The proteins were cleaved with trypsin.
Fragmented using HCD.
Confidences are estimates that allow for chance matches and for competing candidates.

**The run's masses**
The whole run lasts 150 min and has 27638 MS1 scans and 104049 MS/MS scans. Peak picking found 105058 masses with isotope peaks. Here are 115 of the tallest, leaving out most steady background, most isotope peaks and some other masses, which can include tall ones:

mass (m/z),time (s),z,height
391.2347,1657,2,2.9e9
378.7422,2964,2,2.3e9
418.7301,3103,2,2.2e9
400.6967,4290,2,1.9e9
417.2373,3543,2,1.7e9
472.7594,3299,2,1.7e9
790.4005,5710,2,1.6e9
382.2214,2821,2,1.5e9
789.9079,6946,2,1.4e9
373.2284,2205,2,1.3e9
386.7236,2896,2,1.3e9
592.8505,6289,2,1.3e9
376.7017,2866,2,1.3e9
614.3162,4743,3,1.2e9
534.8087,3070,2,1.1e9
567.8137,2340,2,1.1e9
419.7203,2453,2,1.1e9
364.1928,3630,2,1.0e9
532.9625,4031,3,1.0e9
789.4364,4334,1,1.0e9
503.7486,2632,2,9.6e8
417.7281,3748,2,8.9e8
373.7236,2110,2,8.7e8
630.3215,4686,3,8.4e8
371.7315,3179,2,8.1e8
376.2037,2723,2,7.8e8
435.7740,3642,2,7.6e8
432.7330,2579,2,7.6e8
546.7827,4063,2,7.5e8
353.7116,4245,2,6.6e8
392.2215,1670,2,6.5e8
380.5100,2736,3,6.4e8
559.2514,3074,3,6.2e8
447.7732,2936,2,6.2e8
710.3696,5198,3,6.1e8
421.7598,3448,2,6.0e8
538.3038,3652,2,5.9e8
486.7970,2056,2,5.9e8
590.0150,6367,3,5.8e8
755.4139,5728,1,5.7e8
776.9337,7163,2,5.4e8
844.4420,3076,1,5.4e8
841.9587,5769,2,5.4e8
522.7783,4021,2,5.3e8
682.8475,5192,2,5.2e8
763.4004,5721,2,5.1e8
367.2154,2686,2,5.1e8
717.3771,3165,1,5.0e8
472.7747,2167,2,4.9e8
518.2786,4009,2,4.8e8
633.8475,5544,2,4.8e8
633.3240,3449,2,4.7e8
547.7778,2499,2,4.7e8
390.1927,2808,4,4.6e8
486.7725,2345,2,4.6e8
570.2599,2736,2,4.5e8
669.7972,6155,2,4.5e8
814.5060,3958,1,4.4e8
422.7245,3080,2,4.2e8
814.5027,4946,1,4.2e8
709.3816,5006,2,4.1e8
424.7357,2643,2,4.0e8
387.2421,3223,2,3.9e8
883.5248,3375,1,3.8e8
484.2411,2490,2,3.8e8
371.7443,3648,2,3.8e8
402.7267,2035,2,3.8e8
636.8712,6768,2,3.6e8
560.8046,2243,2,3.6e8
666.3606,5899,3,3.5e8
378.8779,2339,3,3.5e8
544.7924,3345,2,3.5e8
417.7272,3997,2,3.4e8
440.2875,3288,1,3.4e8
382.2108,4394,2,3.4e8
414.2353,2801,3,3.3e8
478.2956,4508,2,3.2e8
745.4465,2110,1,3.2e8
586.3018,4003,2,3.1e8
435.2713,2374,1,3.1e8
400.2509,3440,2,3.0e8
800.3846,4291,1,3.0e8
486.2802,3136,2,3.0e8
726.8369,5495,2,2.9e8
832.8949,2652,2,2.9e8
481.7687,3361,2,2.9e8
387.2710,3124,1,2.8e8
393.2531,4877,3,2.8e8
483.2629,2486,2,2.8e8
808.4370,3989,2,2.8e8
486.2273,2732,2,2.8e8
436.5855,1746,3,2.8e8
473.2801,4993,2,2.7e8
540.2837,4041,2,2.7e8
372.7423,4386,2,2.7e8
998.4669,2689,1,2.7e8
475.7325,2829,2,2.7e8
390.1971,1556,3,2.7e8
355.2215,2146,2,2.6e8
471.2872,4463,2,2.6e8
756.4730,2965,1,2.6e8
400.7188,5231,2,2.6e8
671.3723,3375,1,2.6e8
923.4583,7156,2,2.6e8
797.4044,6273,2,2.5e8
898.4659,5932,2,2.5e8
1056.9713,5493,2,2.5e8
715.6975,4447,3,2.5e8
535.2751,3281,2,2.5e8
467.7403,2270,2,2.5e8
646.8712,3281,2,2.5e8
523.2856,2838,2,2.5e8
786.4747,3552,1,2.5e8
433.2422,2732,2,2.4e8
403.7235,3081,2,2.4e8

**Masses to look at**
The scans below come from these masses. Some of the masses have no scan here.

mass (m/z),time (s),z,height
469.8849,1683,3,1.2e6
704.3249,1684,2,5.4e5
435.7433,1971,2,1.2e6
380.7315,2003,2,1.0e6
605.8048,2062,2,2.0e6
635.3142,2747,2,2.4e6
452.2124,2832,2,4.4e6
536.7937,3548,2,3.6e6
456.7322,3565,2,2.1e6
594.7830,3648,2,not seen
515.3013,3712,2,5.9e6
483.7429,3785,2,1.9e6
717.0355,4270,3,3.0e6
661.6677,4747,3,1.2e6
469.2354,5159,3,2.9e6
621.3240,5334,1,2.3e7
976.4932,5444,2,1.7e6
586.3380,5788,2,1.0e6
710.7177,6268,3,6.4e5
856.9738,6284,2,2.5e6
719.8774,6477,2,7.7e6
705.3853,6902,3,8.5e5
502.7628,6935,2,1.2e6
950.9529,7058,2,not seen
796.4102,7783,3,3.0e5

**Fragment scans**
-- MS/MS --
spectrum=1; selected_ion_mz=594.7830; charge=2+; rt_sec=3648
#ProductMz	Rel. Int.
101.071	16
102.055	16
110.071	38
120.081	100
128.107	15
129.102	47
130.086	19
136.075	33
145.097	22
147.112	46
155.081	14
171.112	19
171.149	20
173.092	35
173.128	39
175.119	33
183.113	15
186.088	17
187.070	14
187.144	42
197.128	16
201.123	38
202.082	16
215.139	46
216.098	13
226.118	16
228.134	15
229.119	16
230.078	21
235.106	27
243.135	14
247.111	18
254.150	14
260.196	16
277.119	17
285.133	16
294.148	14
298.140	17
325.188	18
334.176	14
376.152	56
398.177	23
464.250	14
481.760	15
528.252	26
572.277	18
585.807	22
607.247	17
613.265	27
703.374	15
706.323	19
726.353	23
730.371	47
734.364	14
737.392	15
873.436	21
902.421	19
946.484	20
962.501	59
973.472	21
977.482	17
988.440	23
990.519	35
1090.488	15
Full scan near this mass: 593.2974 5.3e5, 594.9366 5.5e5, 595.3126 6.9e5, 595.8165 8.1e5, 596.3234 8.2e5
Labelled peaks: 101.071 -> Imm-Q | 110.071 -> Imm-H | 120.081 -> Imm-F | 173.128 -> a2 | 183.113 -> b2-H2O | 201.123 -> b2 | 298.140 -> b3-H2O | 398.177 -> y3 | 613.265 -> y5 | 726.353 -> y6 | 988.440 -> y8
Putative IDs:
#1 VTDFLSQHQN - leaning

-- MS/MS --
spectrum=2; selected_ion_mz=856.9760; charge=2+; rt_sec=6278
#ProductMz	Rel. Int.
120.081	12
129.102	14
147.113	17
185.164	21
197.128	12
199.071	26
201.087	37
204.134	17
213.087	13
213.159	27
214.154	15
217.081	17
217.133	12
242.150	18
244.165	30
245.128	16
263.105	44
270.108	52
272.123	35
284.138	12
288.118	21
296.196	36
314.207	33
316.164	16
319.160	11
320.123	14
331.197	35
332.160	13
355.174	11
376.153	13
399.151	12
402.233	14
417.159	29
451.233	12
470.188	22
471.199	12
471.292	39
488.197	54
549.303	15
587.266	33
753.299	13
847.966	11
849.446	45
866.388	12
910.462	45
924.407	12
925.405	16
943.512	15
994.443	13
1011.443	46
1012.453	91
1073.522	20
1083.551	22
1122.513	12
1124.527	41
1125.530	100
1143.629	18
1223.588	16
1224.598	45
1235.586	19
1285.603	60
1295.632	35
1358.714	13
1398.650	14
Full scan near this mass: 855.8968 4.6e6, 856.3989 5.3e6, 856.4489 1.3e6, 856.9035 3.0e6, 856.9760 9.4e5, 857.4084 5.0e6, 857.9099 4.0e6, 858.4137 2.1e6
Labelled peaks: 129.102 -> y1-H2O | 147.113 -> y1 | 214.154 -> a2 | 242.150 -> b2 | 471.292 -> y4 | 847.966 -> p-H2O++ | 943.512 -> y8 | 1143.629 -> y10 | 1358.714 -> y12
Putative IDs:
#1 QLLSQSIEETLPNIK - fairly confident
Likely co-fragmented peptide: DTAEAVISDEMFASPK (2+, m/z 855.90): 217.081 -> b2 | 244.165 -> y2 | 288.118 -> b3 | 331.197 -> y3 | 402.233 -> y4 | 417.159 -> b4 | 488.197 -> b5 | 549.303 -> y5 | 587.266 -> b6 | 924.407 -> y8 | 1011.443 -> y9 | 1124.527 -> y10

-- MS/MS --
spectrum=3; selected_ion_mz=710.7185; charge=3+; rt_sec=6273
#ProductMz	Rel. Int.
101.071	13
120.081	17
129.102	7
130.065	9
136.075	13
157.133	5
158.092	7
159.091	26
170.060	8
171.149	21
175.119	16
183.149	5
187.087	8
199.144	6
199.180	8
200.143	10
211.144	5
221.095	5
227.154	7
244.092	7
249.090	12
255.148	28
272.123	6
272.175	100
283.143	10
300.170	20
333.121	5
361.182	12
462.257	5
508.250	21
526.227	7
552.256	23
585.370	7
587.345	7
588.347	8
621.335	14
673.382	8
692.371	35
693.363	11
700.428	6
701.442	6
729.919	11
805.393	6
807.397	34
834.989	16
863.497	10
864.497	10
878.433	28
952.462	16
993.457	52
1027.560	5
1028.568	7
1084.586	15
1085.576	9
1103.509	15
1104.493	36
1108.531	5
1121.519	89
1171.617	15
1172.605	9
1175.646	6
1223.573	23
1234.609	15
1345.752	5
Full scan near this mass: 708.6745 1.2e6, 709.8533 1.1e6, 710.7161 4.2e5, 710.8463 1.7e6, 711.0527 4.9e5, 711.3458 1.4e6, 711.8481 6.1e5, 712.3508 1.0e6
Labelled peaks: 120.081 -> Imm-F | 158.092 -> a2 | 175.119 -> y1 | 333.121 -> b3 | 585.370 -> y5 | 673.382 -> y12++ | 729.919 -> y13++ | 834.989 -> y15++ | 1175.646 -> y10 | 1345.752 -> y12
Putative IDs:
#1 NAM[+15.9949]EPILGLFNSNKPSLIR - fairly confident

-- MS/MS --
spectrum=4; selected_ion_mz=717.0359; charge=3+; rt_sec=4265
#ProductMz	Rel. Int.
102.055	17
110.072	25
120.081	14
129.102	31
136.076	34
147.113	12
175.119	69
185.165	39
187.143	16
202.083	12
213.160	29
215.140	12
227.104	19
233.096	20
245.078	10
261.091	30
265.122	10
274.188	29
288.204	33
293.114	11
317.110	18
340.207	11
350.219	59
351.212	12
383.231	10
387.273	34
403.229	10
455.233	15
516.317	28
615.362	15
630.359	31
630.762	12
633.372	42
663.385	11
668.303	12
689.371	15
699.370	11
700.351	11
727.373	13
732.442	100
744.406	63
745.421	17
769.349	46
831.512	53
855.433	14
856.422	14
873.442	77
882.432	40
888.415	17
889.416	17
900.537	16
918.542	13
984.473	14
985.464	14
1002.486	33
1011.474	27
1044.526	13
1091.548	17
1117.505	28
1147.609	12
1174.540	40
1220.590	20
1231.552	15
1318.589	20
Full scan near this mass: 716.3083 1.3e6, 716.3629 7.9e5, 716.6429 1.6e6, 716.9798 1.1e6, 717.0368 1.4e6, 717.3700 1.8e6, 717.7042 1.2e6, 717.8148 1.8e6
Labelled peaks: 102.055 -> Imm-E | 110.072 -> Imm-H | 175.119 -> y1 | 185.165 -> a2 | 202.083 -> SN internal | 213.160 -> b2 | 245.078 -> DE internal | 274.188 -> y2 | 317.110 -> SND internal | 350.219 -> b3 | 383.231 -> PSVV internal | 387.273 -> y3 | 516.317 -> y4 | 615.362 -> b6-H2O | 630.359 -> y5 | 633.372 -> b6 | 727.373 -> y6-NH3 | 732.442 -> b7 | 744.406 -> y6 | 831.512 -> b8 | 855.433 -> y7-H2O | 856.422 -> y7-NH3 | 873.442 -> y7 | 900.537 -> b9-H2O | 918.542 -> b9 | 984.473 -> y8-H2O | 985.464 -> y8-NH3 | 1002.486 -> y8 | 1117.505 -> y9 | 1147.609 -> b11 | 1231.552 -> y10 | 1318.589 -> y11
Putative IDs:
#1 IVHPSVVVSNDEENNELVR - confident

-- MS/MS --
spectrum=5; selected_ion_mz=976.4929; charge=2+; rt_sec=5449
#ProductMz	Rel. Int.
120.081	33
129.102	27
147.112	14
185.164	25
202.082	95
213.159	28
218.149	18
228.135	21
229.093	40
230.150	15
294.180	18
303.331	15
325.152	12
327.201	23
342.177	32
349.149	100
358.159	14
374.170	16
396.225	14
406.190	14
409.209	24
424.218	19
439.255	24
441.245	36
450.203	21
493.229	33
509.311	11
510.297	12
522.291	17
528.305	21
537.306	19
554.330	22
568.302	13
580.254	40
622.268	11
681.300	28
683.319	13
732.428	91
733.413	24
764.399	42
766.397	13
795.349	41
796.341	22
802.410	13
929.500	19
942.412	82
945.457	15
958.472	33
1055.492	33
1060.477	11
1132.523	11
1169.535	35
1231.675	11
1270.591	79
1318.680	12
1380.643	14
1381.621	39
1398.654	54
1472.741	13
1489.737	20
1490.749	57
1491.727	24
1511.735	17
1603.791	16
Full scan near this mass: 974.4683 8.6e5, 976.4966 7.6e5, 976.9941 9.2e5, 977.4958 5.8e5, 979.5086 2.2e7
Labelled peaks: 120.081 -> Imm-F | 129.102 -> y1-H2O | 147.112 -> y1 | 185.164 -> a2 | 213.159 -> b2 | 228.135 -> LN internal | 229.093 -> NN internal | 327.201 -> b3 | 342.177 -> LNN internal | 406.190 -> y4 | 424.218 -> b4-NH3 | 441.245 -> b4 | 493.229 -> y5 | 537.306 -> b5-NH3 | 554.330 -> b5 | 580.254 -> y6 | 681.300 -> y7 | 766.397 -> b7-NH3 | 795.349 -> y8 | 942.412 -> y9 | 1055.492 -> y10 | 1169.535 -> y11 | 1270.591 -> y12 | 1380.643 -> y13-H2O | 1381.621 -> y13-NH3 | 1398.654 -> y13 | 1511.735 -> y14 | 1603.791 -> b15
Putative IDs:
#1 VLNNLQTNLFNTSSGSDK - confident

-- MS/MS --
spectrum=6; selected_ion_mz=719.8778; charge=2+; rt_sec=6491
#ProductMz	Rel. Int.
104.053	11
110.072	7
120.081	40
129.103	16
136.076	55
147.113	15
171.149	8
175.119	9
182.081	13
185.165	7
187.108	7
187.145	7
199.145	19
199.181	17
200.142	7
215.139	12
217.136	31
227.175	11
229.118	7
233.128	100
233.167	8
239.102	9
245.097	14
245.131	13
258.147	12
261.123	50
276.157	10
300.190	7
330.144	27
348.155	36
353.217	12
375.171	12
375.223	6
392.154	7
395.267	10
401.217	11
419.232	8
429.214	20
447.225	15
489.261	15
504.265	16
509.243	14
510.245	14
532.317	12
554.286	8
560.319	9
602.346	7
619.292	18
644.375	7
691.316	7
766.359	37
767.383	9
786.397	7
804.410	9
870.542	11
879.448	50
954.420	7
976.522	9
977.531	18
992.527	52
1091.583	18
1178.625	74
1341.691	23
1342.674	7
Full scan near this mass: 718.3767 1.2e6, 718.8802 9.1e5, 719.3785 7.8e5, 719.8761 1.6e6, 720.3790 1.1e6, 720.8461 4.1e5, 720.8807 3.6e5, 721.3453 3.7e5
Labelled peaks: 120.081 -> Imm-F | 129.103 -> y1-H2O | 136.076 -> Imm-Y | 147.113 -> y1 | 187.108 -> SV internal | 199.181 -> LL-CO internal | 227.175 -> LL internal | 229.118 -> EV internal | 233.128 -> a2 | 258.147 -> y2-H2O | 261.123 -> b2 | 276.157 -> y2 | 300.190 -> SVL internal | 330.144 -> b3-H2O | 348.155 -> b3 | 375.171 -> y6-NH3++ | 375.223 -> y3 | 429.214 -> b4-H2O | 447.225 -> b4 | 504.265 -> y4 | 619.292 -> y5 | 766.359 -> y6 | 879.448 -> y7 | 992.527 -> y8 | 1091.583 -> y9 | 1178.625 -> y10 | 1341.691 -> y11
Putative IDs:
#1 PYSVLLFDEVEK - confident

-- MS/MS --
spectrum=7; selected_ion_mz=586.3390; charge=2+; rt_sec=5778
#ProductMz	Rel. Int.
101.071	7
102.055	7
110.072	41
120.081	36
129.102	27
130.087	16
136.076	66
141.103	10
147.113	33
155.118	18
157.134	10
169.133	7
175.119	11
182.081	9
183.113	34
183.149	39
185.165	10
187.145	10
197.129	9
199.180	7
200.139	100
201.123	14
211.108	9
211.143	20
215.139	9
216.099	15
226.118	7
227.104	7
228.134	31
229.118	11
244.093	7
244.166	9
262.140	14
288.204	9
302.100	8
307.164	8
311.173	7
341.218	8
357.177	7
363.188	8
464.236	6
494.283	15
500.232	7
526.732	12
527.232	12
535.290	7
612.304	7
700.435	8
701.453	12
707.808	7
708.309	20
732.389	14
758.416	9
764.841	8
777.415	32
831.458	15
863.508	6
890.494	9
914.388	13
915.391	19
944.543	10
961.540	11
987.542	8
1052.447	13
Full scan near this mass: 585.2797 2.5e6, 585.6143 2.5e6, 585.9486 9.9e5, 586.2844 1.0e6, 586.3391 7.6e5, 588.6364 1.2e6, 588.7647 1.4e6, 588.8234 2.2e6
Labelled peaks: 102.055 -> Imm-E | 120.081 -> Imm-F | 129.102 -> y1-H2O | 130.087 -> y1-NH3 | 147.113 -> y1 | 157.134 -> a2 | 244.166 -> y2 | 494.283 -> y9++ | 535.290 -> y5 | 777.415 -> y7 | 890.494 -> y8 | 987.542 -> y9
Putative IDs:
#1 IAPILEGFSPK - confident

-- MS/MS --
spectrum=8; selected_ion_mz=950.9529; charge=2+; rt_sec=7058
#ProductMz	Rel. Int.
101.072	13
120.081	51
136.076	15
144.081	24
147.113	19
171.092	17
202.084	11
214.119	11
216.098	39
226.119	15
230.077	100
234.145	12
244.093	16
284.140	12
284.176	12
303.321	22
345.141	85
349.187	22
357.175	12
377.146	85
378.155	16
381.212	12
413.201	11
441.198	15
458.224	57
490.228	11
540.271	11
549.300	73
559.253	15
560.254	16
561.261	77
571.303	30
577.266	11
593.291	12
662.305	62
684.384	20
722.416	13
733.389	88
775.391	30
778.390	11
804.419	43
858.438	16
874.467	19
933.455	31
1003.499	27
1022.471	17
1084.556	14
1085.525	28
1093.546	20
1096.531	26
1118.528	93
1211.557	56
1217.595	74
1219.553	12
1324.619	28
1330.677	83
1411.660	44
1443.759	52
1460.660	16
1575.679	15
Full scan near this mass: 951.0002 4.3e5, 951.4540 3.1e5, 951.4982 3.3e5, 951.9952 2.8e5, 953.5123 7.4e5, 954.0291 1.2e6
Labelled peaks: 120.081 -> Imm-F | 136.076 -> Imm-Y | 147.113 -> y1 | 202.084 -> a2 | 230.077 -> b2 | 234.145 -> y2 | 377.146 -> b3 | 381.212 -> y3 | 490.228 -> b4 | 549.300 -> y5 | 559.253 -> b5-H2O | 577.266 -> b5 | 733.389 -> y7 | 804.419 -> y8 | 933.455 -> y9 | 1096.531 -> y10 | 1211.557 -> y11 | 1411.660 -> y13
Putative IDs:
#1 DNFLSLDYEAPSPAFSK - confident

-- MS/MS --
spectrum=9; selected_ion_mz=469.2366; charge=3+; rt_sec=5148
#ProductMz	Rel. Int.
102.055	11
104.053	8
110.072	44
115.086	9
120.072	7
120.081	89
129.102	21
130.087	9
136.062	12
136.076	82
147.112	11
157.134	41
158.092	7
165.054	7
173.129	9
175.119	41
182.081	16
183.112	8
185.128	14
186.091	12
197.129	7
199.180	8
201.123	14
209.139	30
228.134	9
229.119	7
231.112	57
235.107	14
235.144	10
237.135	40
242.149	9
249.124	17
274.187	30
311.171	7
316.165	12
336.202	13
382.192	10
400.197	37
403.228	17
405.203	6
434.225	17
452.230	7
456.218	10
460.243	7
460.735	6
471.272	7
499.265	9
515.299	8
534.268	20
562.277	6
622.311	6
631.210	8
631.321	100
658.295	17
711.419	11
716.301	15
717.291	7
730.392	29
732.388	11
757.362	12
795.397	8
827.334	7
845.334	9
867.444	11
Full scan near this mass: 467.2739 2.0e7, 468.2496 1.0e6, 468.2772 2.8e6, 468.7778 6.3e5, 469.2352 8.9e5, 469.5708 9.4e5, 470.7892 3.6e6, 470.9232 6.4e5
Labelled peaks: 102.055 -> a1 | 104.053 -> Imm-M | 110.072 -> Imm-H | 120.081 -> Imm-F | 136.076 -> Imm-Y | 158.092 -> y1-NH3 | 175.119 -> y1 | 197.129 -> VP internal | 201.123 -> EV-CO internal | 209.139 -> VH-CO internal | 229.119 -> EV internal | 237.135 -> VH internal | 249.124 -> a2 | 274.187 -> y2 | 316.165 -> y5++ | 336.202 -> VHV internal | 400.197 -> YVH internal | 403.228 -> y3 | 434.225 -> y7++ | 499.265 -> YVHV internal | 534.268 -> y4 | 631.321 -> y5 | 658.295 -> b5-H2O | 730.392 -> y6 | 757.362 -> b6-H2O | 867.444 -> y7
Putative IDs:
#1 EFYVHVPMEVR - confident

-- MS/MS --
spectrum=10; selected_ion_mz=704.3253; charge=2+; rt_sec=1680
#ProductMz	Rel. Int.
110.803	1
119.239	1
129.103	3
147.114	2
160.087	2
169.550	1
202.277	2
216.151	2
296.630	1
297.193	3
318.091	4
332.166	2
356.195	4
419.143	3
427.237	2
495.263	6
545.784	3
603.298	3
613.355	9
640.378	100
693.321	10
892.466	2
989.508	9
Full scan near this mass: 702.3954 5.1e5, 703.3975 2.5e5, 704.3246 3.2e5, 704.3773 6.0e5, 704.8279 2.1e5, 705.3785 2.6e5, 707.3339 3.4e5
Labelled peaks: 129.103 -> y1-H2O | 147.114 -> y1 | 297.193 -> PAK internal | 318.091 -> b3 | 419.143 -> b4 | 495.263 -> y10++ | 545.784 -> y11++ | 603.298 -> y12++ | 693.321 -> y7 | 892.466 -> y9 | 989.508 -> y10
Putative IDs:
#1 SDDTPAKPSSSGMK - fairly confident

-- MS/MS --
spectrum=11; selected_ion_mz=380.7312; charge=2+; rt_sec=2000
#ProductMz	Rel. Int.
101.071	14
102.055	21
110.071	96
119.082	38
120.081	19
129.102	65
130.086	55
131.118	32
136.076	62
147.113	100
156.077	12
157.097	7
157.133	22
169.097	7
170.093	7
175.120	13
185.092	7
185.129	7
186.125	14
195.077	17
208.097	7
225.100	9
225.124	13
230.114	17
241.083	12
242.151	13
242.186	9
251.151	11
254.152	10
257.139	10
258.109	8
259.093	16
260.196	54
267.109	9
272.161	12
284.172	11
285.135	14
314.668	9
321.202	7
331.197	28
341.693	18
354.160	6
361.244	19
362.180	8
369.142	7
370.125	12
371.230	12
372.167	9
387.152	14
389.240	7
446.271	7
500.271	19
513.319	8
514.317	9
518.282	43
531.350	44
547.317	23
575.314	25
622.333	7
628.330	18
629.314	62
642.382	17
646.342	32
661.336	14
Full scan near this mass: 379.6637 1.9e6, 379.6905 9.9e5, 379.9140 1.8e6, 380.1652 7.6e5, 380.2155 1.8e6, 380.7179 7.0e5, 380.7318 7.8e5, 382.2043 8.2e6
Labelled peaks: 101.071 -> Imm-Q | 129.102 -> y1-H2O | 130.086 -> y1-NH3 | 147.113 -> y1 | 230.114 -> b2 | 242.186 -> y2-H2O | 254.152 -> AVT-H2O internal | 260.196 -> y2 | 272.161 -> AVT internal | 321.202 -> y6-H2O++ | 361.244 -> y3 | 531.350 -> y5 | 642.382 -> y6-NH3
Putative IDs:
#1 TQAVTLK - fairly confident

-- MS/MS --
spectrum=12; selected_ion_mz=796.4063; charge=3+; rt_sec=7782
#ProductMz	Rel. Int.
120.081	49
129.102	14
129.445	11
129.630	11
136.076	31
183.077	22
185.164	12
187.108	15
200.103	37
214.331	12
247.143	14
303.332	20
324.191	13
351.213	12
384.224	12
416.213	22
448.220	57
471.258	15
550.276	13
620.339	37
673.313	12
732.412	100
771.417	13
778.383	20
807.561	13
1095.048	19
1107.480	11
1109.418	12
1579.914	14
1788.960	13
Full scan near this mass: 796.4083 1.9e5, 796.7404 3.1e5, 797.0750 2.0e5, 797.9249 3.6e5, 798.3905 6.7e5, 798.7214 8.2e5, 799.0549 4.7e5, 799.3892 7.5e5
Labelled peaks: nothing assigned
Putative IDs: none found

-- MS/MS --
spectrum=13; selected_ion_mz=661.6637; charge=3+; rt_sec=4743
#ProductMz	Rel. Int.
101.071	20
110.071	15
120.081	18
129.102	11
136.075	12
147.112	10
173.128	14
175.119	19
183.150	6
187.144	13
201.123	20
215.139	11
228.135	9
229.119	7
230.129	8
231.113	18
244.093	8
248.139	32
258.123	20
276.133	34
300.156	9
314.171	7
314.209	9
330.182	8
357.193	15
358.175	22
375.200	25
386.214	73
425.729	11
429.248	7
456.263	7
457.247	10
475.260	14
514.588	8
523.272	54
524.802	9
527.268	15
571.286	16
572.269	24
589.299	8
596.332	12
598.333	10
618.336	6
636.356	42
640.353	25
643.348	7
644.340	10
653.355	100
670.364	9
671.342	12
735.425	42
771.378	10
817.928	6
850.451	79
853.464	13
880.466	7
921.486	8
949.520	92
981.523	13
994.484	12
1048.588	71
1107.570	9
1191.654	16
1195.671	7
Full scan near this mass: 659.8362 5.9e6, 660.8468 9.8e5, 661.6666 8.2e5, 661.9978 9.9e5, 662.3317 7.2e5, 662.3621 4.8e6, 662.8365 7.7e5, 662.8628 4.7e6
Labelled peaks: 101.071 -> Imm-Q | 110.071 -> Imm-H | 120.081 -> Imm-F | 175.119 -> y1 | 527.268 -> y4 | 596.332 -> y10++ | 640.353 -> y5 | 853.464 -> y7 | 981.523 -> y8 | 1191.654 -> y10
Putative IDs:
#1 ASQDQN[+0.9840]FPIQNVISQHR - tentative
#2 ASQDQNFPIQNVISQHR at M+1 - doubtful
#3 ASQDQ[+0.9840]NFPIQNVISQHR - doubtful
#4 ASQ[+0.9840]DQNFPIQNVISQHR - doubtful
The extra dalton could be deamidation or an isotope peak.

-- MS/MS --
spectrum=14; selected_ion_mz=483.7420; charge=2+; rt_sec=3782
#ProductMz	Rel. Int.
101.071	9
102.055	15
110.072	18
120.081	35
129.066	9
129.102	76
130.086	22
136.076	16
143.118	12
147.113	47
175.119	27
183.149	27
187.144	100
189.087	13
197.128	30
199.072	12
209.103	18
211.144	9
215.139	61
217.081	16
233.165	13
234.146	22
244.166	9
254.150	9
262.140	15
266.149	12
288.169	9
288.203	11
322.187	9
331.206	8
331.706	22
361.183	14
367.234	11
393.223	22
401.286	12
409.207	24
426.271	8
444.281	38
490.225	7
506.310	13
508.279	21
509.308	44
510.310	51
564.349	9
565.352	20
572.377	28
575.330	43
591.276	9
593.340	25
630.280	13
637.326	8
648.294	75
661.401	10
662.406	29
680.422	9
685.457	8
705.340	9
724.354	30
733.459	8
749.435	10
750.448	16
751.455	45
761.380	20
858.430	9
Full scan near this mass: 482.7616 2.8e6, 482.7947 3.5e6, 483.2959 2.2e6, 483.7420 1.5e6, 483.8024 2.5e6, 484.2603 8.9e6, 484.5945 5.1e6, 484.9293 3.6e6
Labelled peaks: 102.055 -> a1 | 120.081 -> Imm-F | 129.102 -> y1-H2O | 130.086 -> y1-NH3 | 147.113 -> y1 | 215.139 -> a2 | 262.140 -> y2 | 409.207 -> y3 | 508.279 -> y4 | 637.326 -> y5 | 705.340 -> b6 | 724.354 -> y6
Putative IDs:
#1 EISEVFDK - confident
Likely co-fragmented peptide: HALALSPIGTEGER (3+, m/z 484.26): 175.119 -> y1 | 209.103 -> b2 | 322.187 -> b3 | 361.183 -> y3 | 393.223 -> b4 | 490.225 -> y4 | 506.310 -> b5 | 591.276 -> y5 | 593.340 -> b6 | 648.294 -> y6 | 761.380 -> y7 | 858.430 -> y8

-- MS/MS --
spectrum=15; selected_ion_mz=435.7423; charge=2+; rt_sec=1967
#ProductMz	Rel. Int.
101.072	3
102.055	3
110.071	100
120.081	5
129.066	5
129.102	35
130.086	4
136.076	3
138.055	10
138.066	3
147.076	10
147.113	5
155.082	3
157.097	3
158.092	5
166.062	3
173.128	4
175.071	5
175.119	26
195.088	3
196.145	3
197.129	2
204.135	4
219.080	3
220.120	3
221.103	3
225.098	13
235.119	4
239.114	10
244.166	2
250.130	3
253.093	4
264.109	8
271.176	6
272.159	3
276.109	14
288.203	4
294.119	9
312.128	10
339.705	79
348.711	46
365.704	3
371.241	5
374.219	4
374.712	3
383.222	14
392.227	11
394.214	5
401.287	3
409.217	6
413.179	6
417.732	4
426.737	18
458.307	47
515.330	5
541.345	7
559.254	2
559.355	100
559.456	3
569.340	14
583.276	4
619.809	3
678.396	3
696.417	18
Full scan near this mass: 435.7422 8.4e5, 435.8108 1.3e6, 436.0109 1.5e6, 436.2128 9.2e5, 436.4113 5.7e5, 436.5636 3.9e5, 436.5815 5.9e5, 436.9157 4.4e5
Labelled peaks: 110.071 -> Imm-H | 147.076 -> a2 | 158.092 -> y1-NH3 | 175.071 -> b2 | 175.119 -> y1 | 221.103 -> HT-H2O internal | 225.098 -> SH internal | 239.114 -> HT internal | 271.176 -> y2-NH3 | 272.159 -> TGL internal | 288.203 -> y2 | 294.119 -> b3-H2O | 312.128 -> b3 | 339.705 -> y6-H2O++ | 348.711 -> y6++ | 383.222 -> y7-H2O++ | 392.227 -> y7++ | 401.287 -> y3 | 409.217 -> HTGL internal | 413.179 -> b4 | 426.737 -> p-H2O++ | 458.307 -> y4 | 541.345 -> y5-H2O | 559.355 -> y5 | 696.417 -> y6
Putative IDs:
#1 SSHTGLIR - confident

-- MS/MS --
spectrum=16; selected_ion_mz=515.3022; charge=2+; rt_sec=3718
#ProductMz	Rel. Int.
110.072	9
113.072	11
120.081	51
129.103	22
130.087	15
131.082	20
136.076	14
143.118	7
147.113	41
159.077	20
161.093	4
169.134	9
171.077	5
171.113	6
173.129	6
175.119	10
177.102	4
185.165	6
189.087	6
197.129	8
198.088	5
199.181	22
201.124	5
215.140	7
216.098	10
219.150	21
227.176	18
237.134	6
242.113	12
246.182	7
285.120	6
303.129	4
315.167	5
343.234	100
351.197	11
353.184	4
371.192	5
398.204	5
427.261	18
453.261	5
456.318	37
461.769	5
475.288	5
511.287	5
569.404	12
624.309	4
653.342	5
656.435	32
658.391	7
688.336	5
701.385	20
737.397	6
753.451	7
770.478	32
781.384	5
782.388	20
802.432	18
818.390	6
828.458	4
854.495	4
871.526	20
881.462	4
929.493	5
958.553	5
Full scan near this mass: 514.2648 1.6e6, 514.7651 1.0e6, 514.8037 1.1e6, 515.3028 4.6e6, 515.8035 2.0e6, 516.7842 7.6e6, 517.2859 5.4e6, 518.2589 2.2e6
Labelled peaks: 129.103 -> y1-H2O | 130.087 -> y1-NH3 | 131.082 -> a2 | 147.113 -> y1 | 159.077 -> b2 | 161.093 -> ST-CO internal | 169.134 -> PV-CO internal | 171.077 -> ST-H2O internal | 173.129 -> SI-CO internal | 189.087 -> ST internal | 197.129 -> PV internal | 198.088 -> TN-H2O internal | 199.181 -> IL-CO internal | 201.124 -> SI internal | 216.098 -> TN internal | 227.176 -> IL internal | 242.113 -> b3-H2O | 246.182 -> y2 | 285.120 -> STN-H2O internal | 303.129 -> STN internal | 315.167 -> NSI internal | 343.234 -> y3 | 427.261 -> y8-H2O++ | 456.318 -> y4 | 569.404 -> y5 | 656.435 -> y6 | 753.451 -> y7-NH3 | 770.478 -> y7 | 854.495 -> y8-NH3 | 871.526 -> y8 | 958.553 -> y9
Putative IDs:
#1 ASTNSILPVK - confident

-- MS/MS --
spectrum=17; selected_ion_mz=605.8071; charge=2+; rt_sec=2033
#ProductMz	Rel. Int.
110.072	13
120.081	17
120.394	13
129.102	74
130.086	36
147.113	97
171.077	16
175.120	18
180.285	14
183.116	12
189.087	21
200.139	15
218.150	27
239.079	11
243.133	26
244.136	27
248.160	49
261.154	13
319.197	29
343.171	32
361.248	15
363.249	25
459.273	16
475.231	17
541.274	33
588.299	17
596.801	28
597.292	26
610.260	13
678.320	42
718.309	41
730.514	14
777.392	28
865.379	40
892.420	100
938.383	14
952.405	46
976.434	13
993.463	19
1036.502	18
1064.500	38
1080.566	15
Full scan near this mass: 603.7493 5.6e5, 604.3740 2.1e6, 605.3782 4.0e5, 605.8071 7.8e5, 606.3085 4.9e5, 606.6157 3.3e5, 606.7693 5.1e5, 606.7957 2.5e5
Labelled peaks: 129.102 -> y1-H2O | 130.086 -> y1-NH3 | 147.113 -> y1 | 200.139 -> y2-H2O | 218.150 -> y2 | 319.197 -> y3 | 343.171 -> b3 | 596.801 -> p-H2O++ | 597.292 -> p-NH3++ | 678.320 -> b6 | 777.392 -> b7 | 892.420 -> b8 | 976.434 -> b9-NH3 | 993.463 -> b9 | 1036.502 -> y10-H2O | 1064.500 -> b10
Putative IDs:
#1 RADYTAVDTAK - fairly confident

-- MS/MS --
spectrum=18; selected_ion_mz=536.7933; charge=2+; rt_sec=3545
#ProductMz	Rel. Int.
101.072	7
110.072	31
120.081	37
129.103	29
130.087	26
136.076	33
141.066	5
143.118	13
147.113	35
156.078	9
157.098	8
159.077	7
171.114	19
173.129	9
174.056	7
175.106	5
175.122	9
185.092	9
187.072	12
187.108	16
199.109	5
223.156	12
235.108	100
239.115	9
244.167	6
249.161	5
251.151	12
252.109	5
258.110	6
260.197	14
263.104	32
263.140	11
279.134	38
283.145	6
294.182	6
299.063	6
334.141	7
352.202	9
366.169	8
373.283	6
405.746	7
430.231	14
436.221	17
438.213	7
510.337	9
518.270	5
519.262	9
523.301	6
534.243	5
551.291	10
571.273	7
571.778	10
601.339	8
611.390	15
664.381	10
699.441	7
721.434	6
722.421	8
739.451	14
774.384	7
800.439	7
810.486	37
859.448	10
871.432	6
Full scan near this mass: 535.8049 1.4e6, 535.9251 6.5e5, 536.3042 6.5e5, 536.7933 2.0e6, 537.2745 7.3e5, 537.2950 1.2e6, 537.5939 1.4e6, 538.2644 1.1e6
Labelled peaks: 101.072 -> Imm-Q | 110.072 -> Imm-H | 120.081 -> Imm-F | 129.103 -> y1-H2O | 130.087 -> y1-NH3 | 147.113 -> y1 | 223.156 -> HI-CO internal | 235.108 -> a2 | 239.115 -> TH internal | 251.151 -> HI internal | 260.197 -> y2 | 263.104 -> b2 | 334.141 -> b3 | 352.202 -> THI internal | 373.283 -> y3 | 405.746 -> y7++ | 438.213 -> AQTH internal | 510.337 -> y4 | 611.390 -> y5 | 721.434 -> y6-H2O | 722.421 -> y6-NH3 | 739.451 -> y6 | 810.486 -> y7
Putative IDs:
#1 DFAQTHILK - confident

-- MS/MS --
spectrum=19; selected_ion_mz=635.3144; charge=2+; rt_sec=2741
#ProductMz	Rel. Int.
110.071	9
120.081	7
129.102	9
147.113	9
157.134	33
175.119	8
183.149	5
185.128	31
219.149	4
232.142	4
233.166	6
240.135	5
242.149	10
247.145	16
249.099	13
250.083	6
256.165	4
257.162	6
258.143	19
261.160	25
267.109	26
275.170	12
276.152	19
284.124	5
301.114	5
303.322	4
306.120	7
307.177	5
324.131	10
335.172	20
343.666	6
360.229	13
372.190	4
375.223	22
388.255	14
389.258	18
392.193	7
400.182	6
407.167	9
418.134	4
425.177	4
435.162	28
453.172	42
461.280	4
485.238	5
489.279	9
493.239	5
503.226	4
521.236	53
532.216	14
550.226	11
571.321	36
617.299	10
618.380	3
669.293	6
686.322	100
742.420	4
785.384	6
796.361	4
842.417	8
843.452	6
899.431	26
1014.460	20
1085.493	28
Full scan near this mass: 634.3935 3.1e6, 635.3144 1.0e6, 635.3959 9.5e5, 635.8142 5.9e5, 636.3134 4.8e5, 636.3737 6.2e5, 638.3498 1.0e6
Labelled peaks: 157.134 -> a2 | 175.119 -> y1 | 185.128 -> b2 | 232.142 -> y2 | 256.165 -> b3 | 301.114 -> NEG internal | 343.666 -> y6++ | 485.238 -> b6 | 669.293 -> y6-NH3 | 686.322 -> y6 | 785.384 -> y7 | 842.417 -> y8 | 899.431 -> y9 | 1014.460 -> y10 | 1085.493 -> y11
Putative IDs:
#1 ALADGGVPNNEGR - confident

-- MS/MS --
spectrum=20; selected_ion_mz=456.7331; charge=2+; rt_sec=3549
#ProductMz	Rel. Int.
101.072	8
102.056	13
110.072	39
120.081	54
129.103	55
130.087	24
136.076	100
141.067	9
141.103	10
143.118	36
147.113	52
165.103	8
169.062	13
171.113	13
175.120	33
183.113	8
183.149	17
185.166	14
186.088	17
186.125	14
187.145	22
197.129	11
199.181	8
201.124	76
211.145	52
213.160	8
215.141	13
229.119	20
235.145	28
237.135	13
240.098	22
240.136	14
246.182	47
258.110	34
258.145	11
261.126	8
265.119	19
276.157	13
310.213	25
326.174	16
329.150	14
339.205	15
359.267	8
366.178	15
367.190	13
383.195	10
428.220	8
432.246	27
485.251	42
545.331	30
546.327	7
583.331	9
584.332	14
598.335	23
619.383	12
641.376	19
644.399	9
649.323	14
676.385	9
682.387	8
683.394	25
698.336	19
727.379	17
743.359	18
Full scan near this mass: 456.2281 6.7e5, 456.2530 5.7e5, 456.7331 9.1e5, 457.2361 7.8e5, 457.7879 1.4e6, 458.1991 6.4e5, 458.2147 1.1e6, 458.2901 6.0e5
Labelled peaks: 102.056 -> Imm-E | 120.081 -> Imm-F | 136.076 -> Imm-Y | 169.062 -> b2-NH3 | 175.120 -> y1 | 186.088 -> b2 | 428.220 -> b4 | 485.251 -> y3 | 598.335 -> y4 | 727.379 -> y5
Putative IDs:
#1 ANEIYFR - fairly confident

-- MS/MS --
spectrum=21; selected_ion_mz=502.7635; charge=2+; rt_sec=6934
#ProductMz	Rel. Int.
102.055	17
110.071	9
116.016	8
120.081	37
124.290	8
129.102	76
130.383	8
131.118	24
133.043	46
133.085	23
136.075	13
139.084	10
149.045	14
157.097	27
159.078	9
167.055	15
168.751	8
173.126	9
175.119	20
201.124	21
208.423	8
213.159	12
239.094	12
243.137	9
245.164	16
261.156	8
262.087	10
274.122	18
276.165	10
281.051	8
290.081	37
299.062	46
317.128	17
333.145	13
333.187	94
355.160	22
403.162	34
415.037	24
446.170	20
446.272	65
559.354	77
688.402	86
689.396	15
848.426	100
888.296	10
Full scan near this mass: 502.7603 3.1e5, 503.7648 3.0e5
Labelled peaks: 102.055 -> Imm-E | 129.102 -> a1 | 133.043 -> Imm-C(cam) | 157.097 -> b1 | 159.078 -> GT internal | 175.119 -> y1 | 262.087 -> C[+57.0215]E-CO internal | 276.165 -> y2 | 290.081 -> C[+57.0215]E internal | 317.128 -> b2 | 333.187 -> y3 | 403.162 -> C[+57.0215]EL internal | 446.170 -> b3 | 446.272 -> y4 | 559.354 -> y5 | 688.402 -> y6 | 848.426 -> y7
Putative IDs:
#1 [+43.0058]-LC[+57.0215]ELIGTR - fairly confident

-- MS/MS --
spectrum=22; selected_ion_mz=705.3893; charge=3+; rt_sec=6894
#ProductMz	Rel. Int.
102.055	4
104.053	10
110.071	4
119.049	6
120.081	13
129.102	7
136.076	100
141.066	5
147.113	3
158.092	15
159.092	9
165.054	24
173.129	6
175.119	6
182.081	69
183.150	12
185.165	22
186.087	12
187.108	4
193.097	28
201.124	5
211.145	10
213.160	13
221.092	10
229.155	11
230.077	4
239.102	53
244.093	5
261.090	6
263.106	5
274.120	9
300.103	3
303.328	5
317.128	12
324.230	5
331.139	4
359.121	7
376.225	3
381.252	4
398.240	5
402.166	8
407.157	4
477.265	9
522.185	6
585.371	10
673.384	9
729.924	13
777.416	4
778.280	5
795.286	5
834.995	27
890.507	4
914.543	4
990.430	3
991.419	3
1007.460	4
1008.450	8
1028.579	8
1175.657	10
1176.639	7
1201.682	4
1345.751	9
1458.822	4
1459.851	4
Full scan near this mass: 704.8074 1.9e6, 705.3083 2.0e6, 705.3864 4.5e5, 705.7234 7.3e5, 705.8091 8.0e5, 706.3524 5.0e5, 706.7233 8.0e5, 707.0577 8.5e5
Relative to scan 3, the neutral mass is about 15.99 Da lighter. Shared peaks include scan 3's y1, y5, y10, y12, y12++, y13++ and y15++. Moved by the same mass: that scan's b3 to 317.128.
Labelled peaks: 102.055 -> Imm-E | 104.053 -> Imm-M | 120.081 -> Imm-F | 158.092 -> a2 | 175.119 -> y1 | 186.087 -> b2 | 300.103 -> b3-NH3 | 317.128 -> b3 | 324.230 -> PIL internal | 381.252 -> PILG internal | 585.371 -> y5 | 673.384 -> y12++ | 729.924 -> y13++ | 834.995 -> y15++ | 890.507 -> y16-H2O++ | 914.543 -> y8 | 1028.579 -> y9 | 1175.657 -> y10 | 1345.751 -> y12
Putative IDs:
#1 NAMEPILGLFNSNKPSLIR - confident

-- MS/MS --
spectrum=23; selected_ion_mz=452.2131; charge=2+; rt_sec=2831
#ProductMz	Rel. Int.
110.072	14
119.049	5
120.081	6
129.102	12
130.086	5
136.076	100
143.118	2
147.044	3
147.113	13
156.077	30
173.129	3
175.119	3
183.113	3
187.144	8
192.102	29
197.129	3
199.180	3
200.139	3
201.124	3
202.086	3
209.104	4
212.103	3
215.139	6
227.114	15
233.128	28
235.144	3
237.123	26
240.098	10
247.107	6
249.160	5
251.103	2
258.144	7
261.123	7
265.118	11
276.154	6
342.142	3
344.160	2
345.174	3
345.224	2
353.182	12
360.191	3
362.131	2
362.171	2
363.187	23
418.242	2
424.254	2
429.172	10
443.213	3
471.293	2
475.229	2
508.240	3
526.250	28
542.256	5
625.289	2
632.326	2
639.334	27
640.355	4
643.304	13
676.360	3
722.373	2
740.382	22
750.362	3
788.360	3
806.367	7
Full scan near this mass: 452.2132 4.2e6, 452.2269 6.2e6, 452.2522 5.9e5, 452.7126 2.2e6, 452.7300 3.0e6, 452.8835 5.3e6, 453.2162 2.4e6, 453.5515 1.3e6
Labelled peaks: 110.072 -> Imm-H | 136.076 -> Imm-Y | 156.077 -> y1 | 173.129 -> LS-CO internal | 183.113 -> LS-H2O internal | 187.144 -> TL-CO internal | 197.129 -> TL-H2O internal | 201.124 -> LS internal | 209.104 -> y2-H2O | 215.139 -> TL internal | 227.114 -> y2 | 233.128 -> a2 | 237.123 -> YT-CO internal | 247.107 -> YT-H2O internal | 261.123 -> b2 | 265.118 -> YT internal | 342.142 -> y3 | 344.160 -> b3-H2O | 362.171 -> b3 | 429.172 -> y4 | 542.256 -> y5 | 625.289 -> y6-H2O | 643.304 -> y6 | 788.360 -> y7-H2O | 806.367 -> y7
Putative IDs:
#1 PYTLSDAH - confident

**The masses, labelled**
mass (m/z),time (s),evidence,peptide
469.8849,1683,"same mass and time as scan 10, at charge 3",SDDTPAKPSSSGMK
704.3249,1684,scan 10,SDDTPAKPSSSGMK
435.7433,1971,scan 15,SSHTGLIR
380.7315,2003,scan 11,TQAVTLK
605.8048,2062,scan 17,RADYTAVDTAK
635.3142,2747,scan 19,ALADGGVPNNEGR
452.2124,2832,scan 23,PYTLSDAH
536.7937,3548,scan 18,DFAQTHILK
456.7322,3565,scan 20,ANEIYFR
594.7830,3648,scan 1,VTDFLSQHQN (uncertain)
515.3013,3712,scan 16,ASTNSILPVK
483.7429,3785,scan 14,EISEVFDK
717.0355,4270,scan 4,IVHPSVVVSNDEENNELVR
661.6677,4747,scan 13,ASQDQN[+0.9840]FPIQNVISQHR (uncertain)
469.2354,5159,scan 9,EFYVHVPMEVR
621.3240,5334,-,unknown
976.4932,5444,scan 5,VLNNLQTNLFNTSSGSDK
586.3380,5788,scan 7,IAPILEGFSPK
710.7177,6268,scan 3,NAM[+15.9949]EPILGLFNSNKPSLIR
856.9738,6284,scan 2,QLLSQSIEETLPNIK
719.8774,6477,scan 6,PYSVLLFDEVEK
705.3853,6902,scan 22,NAMEPILGLFNSNKPSLIR
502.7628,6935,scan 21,[+43.0058]-LC[+57.0215]ELIGTR
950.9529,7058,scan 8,DNFLSLDYEAPSPAFSK
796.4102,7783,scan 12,unknown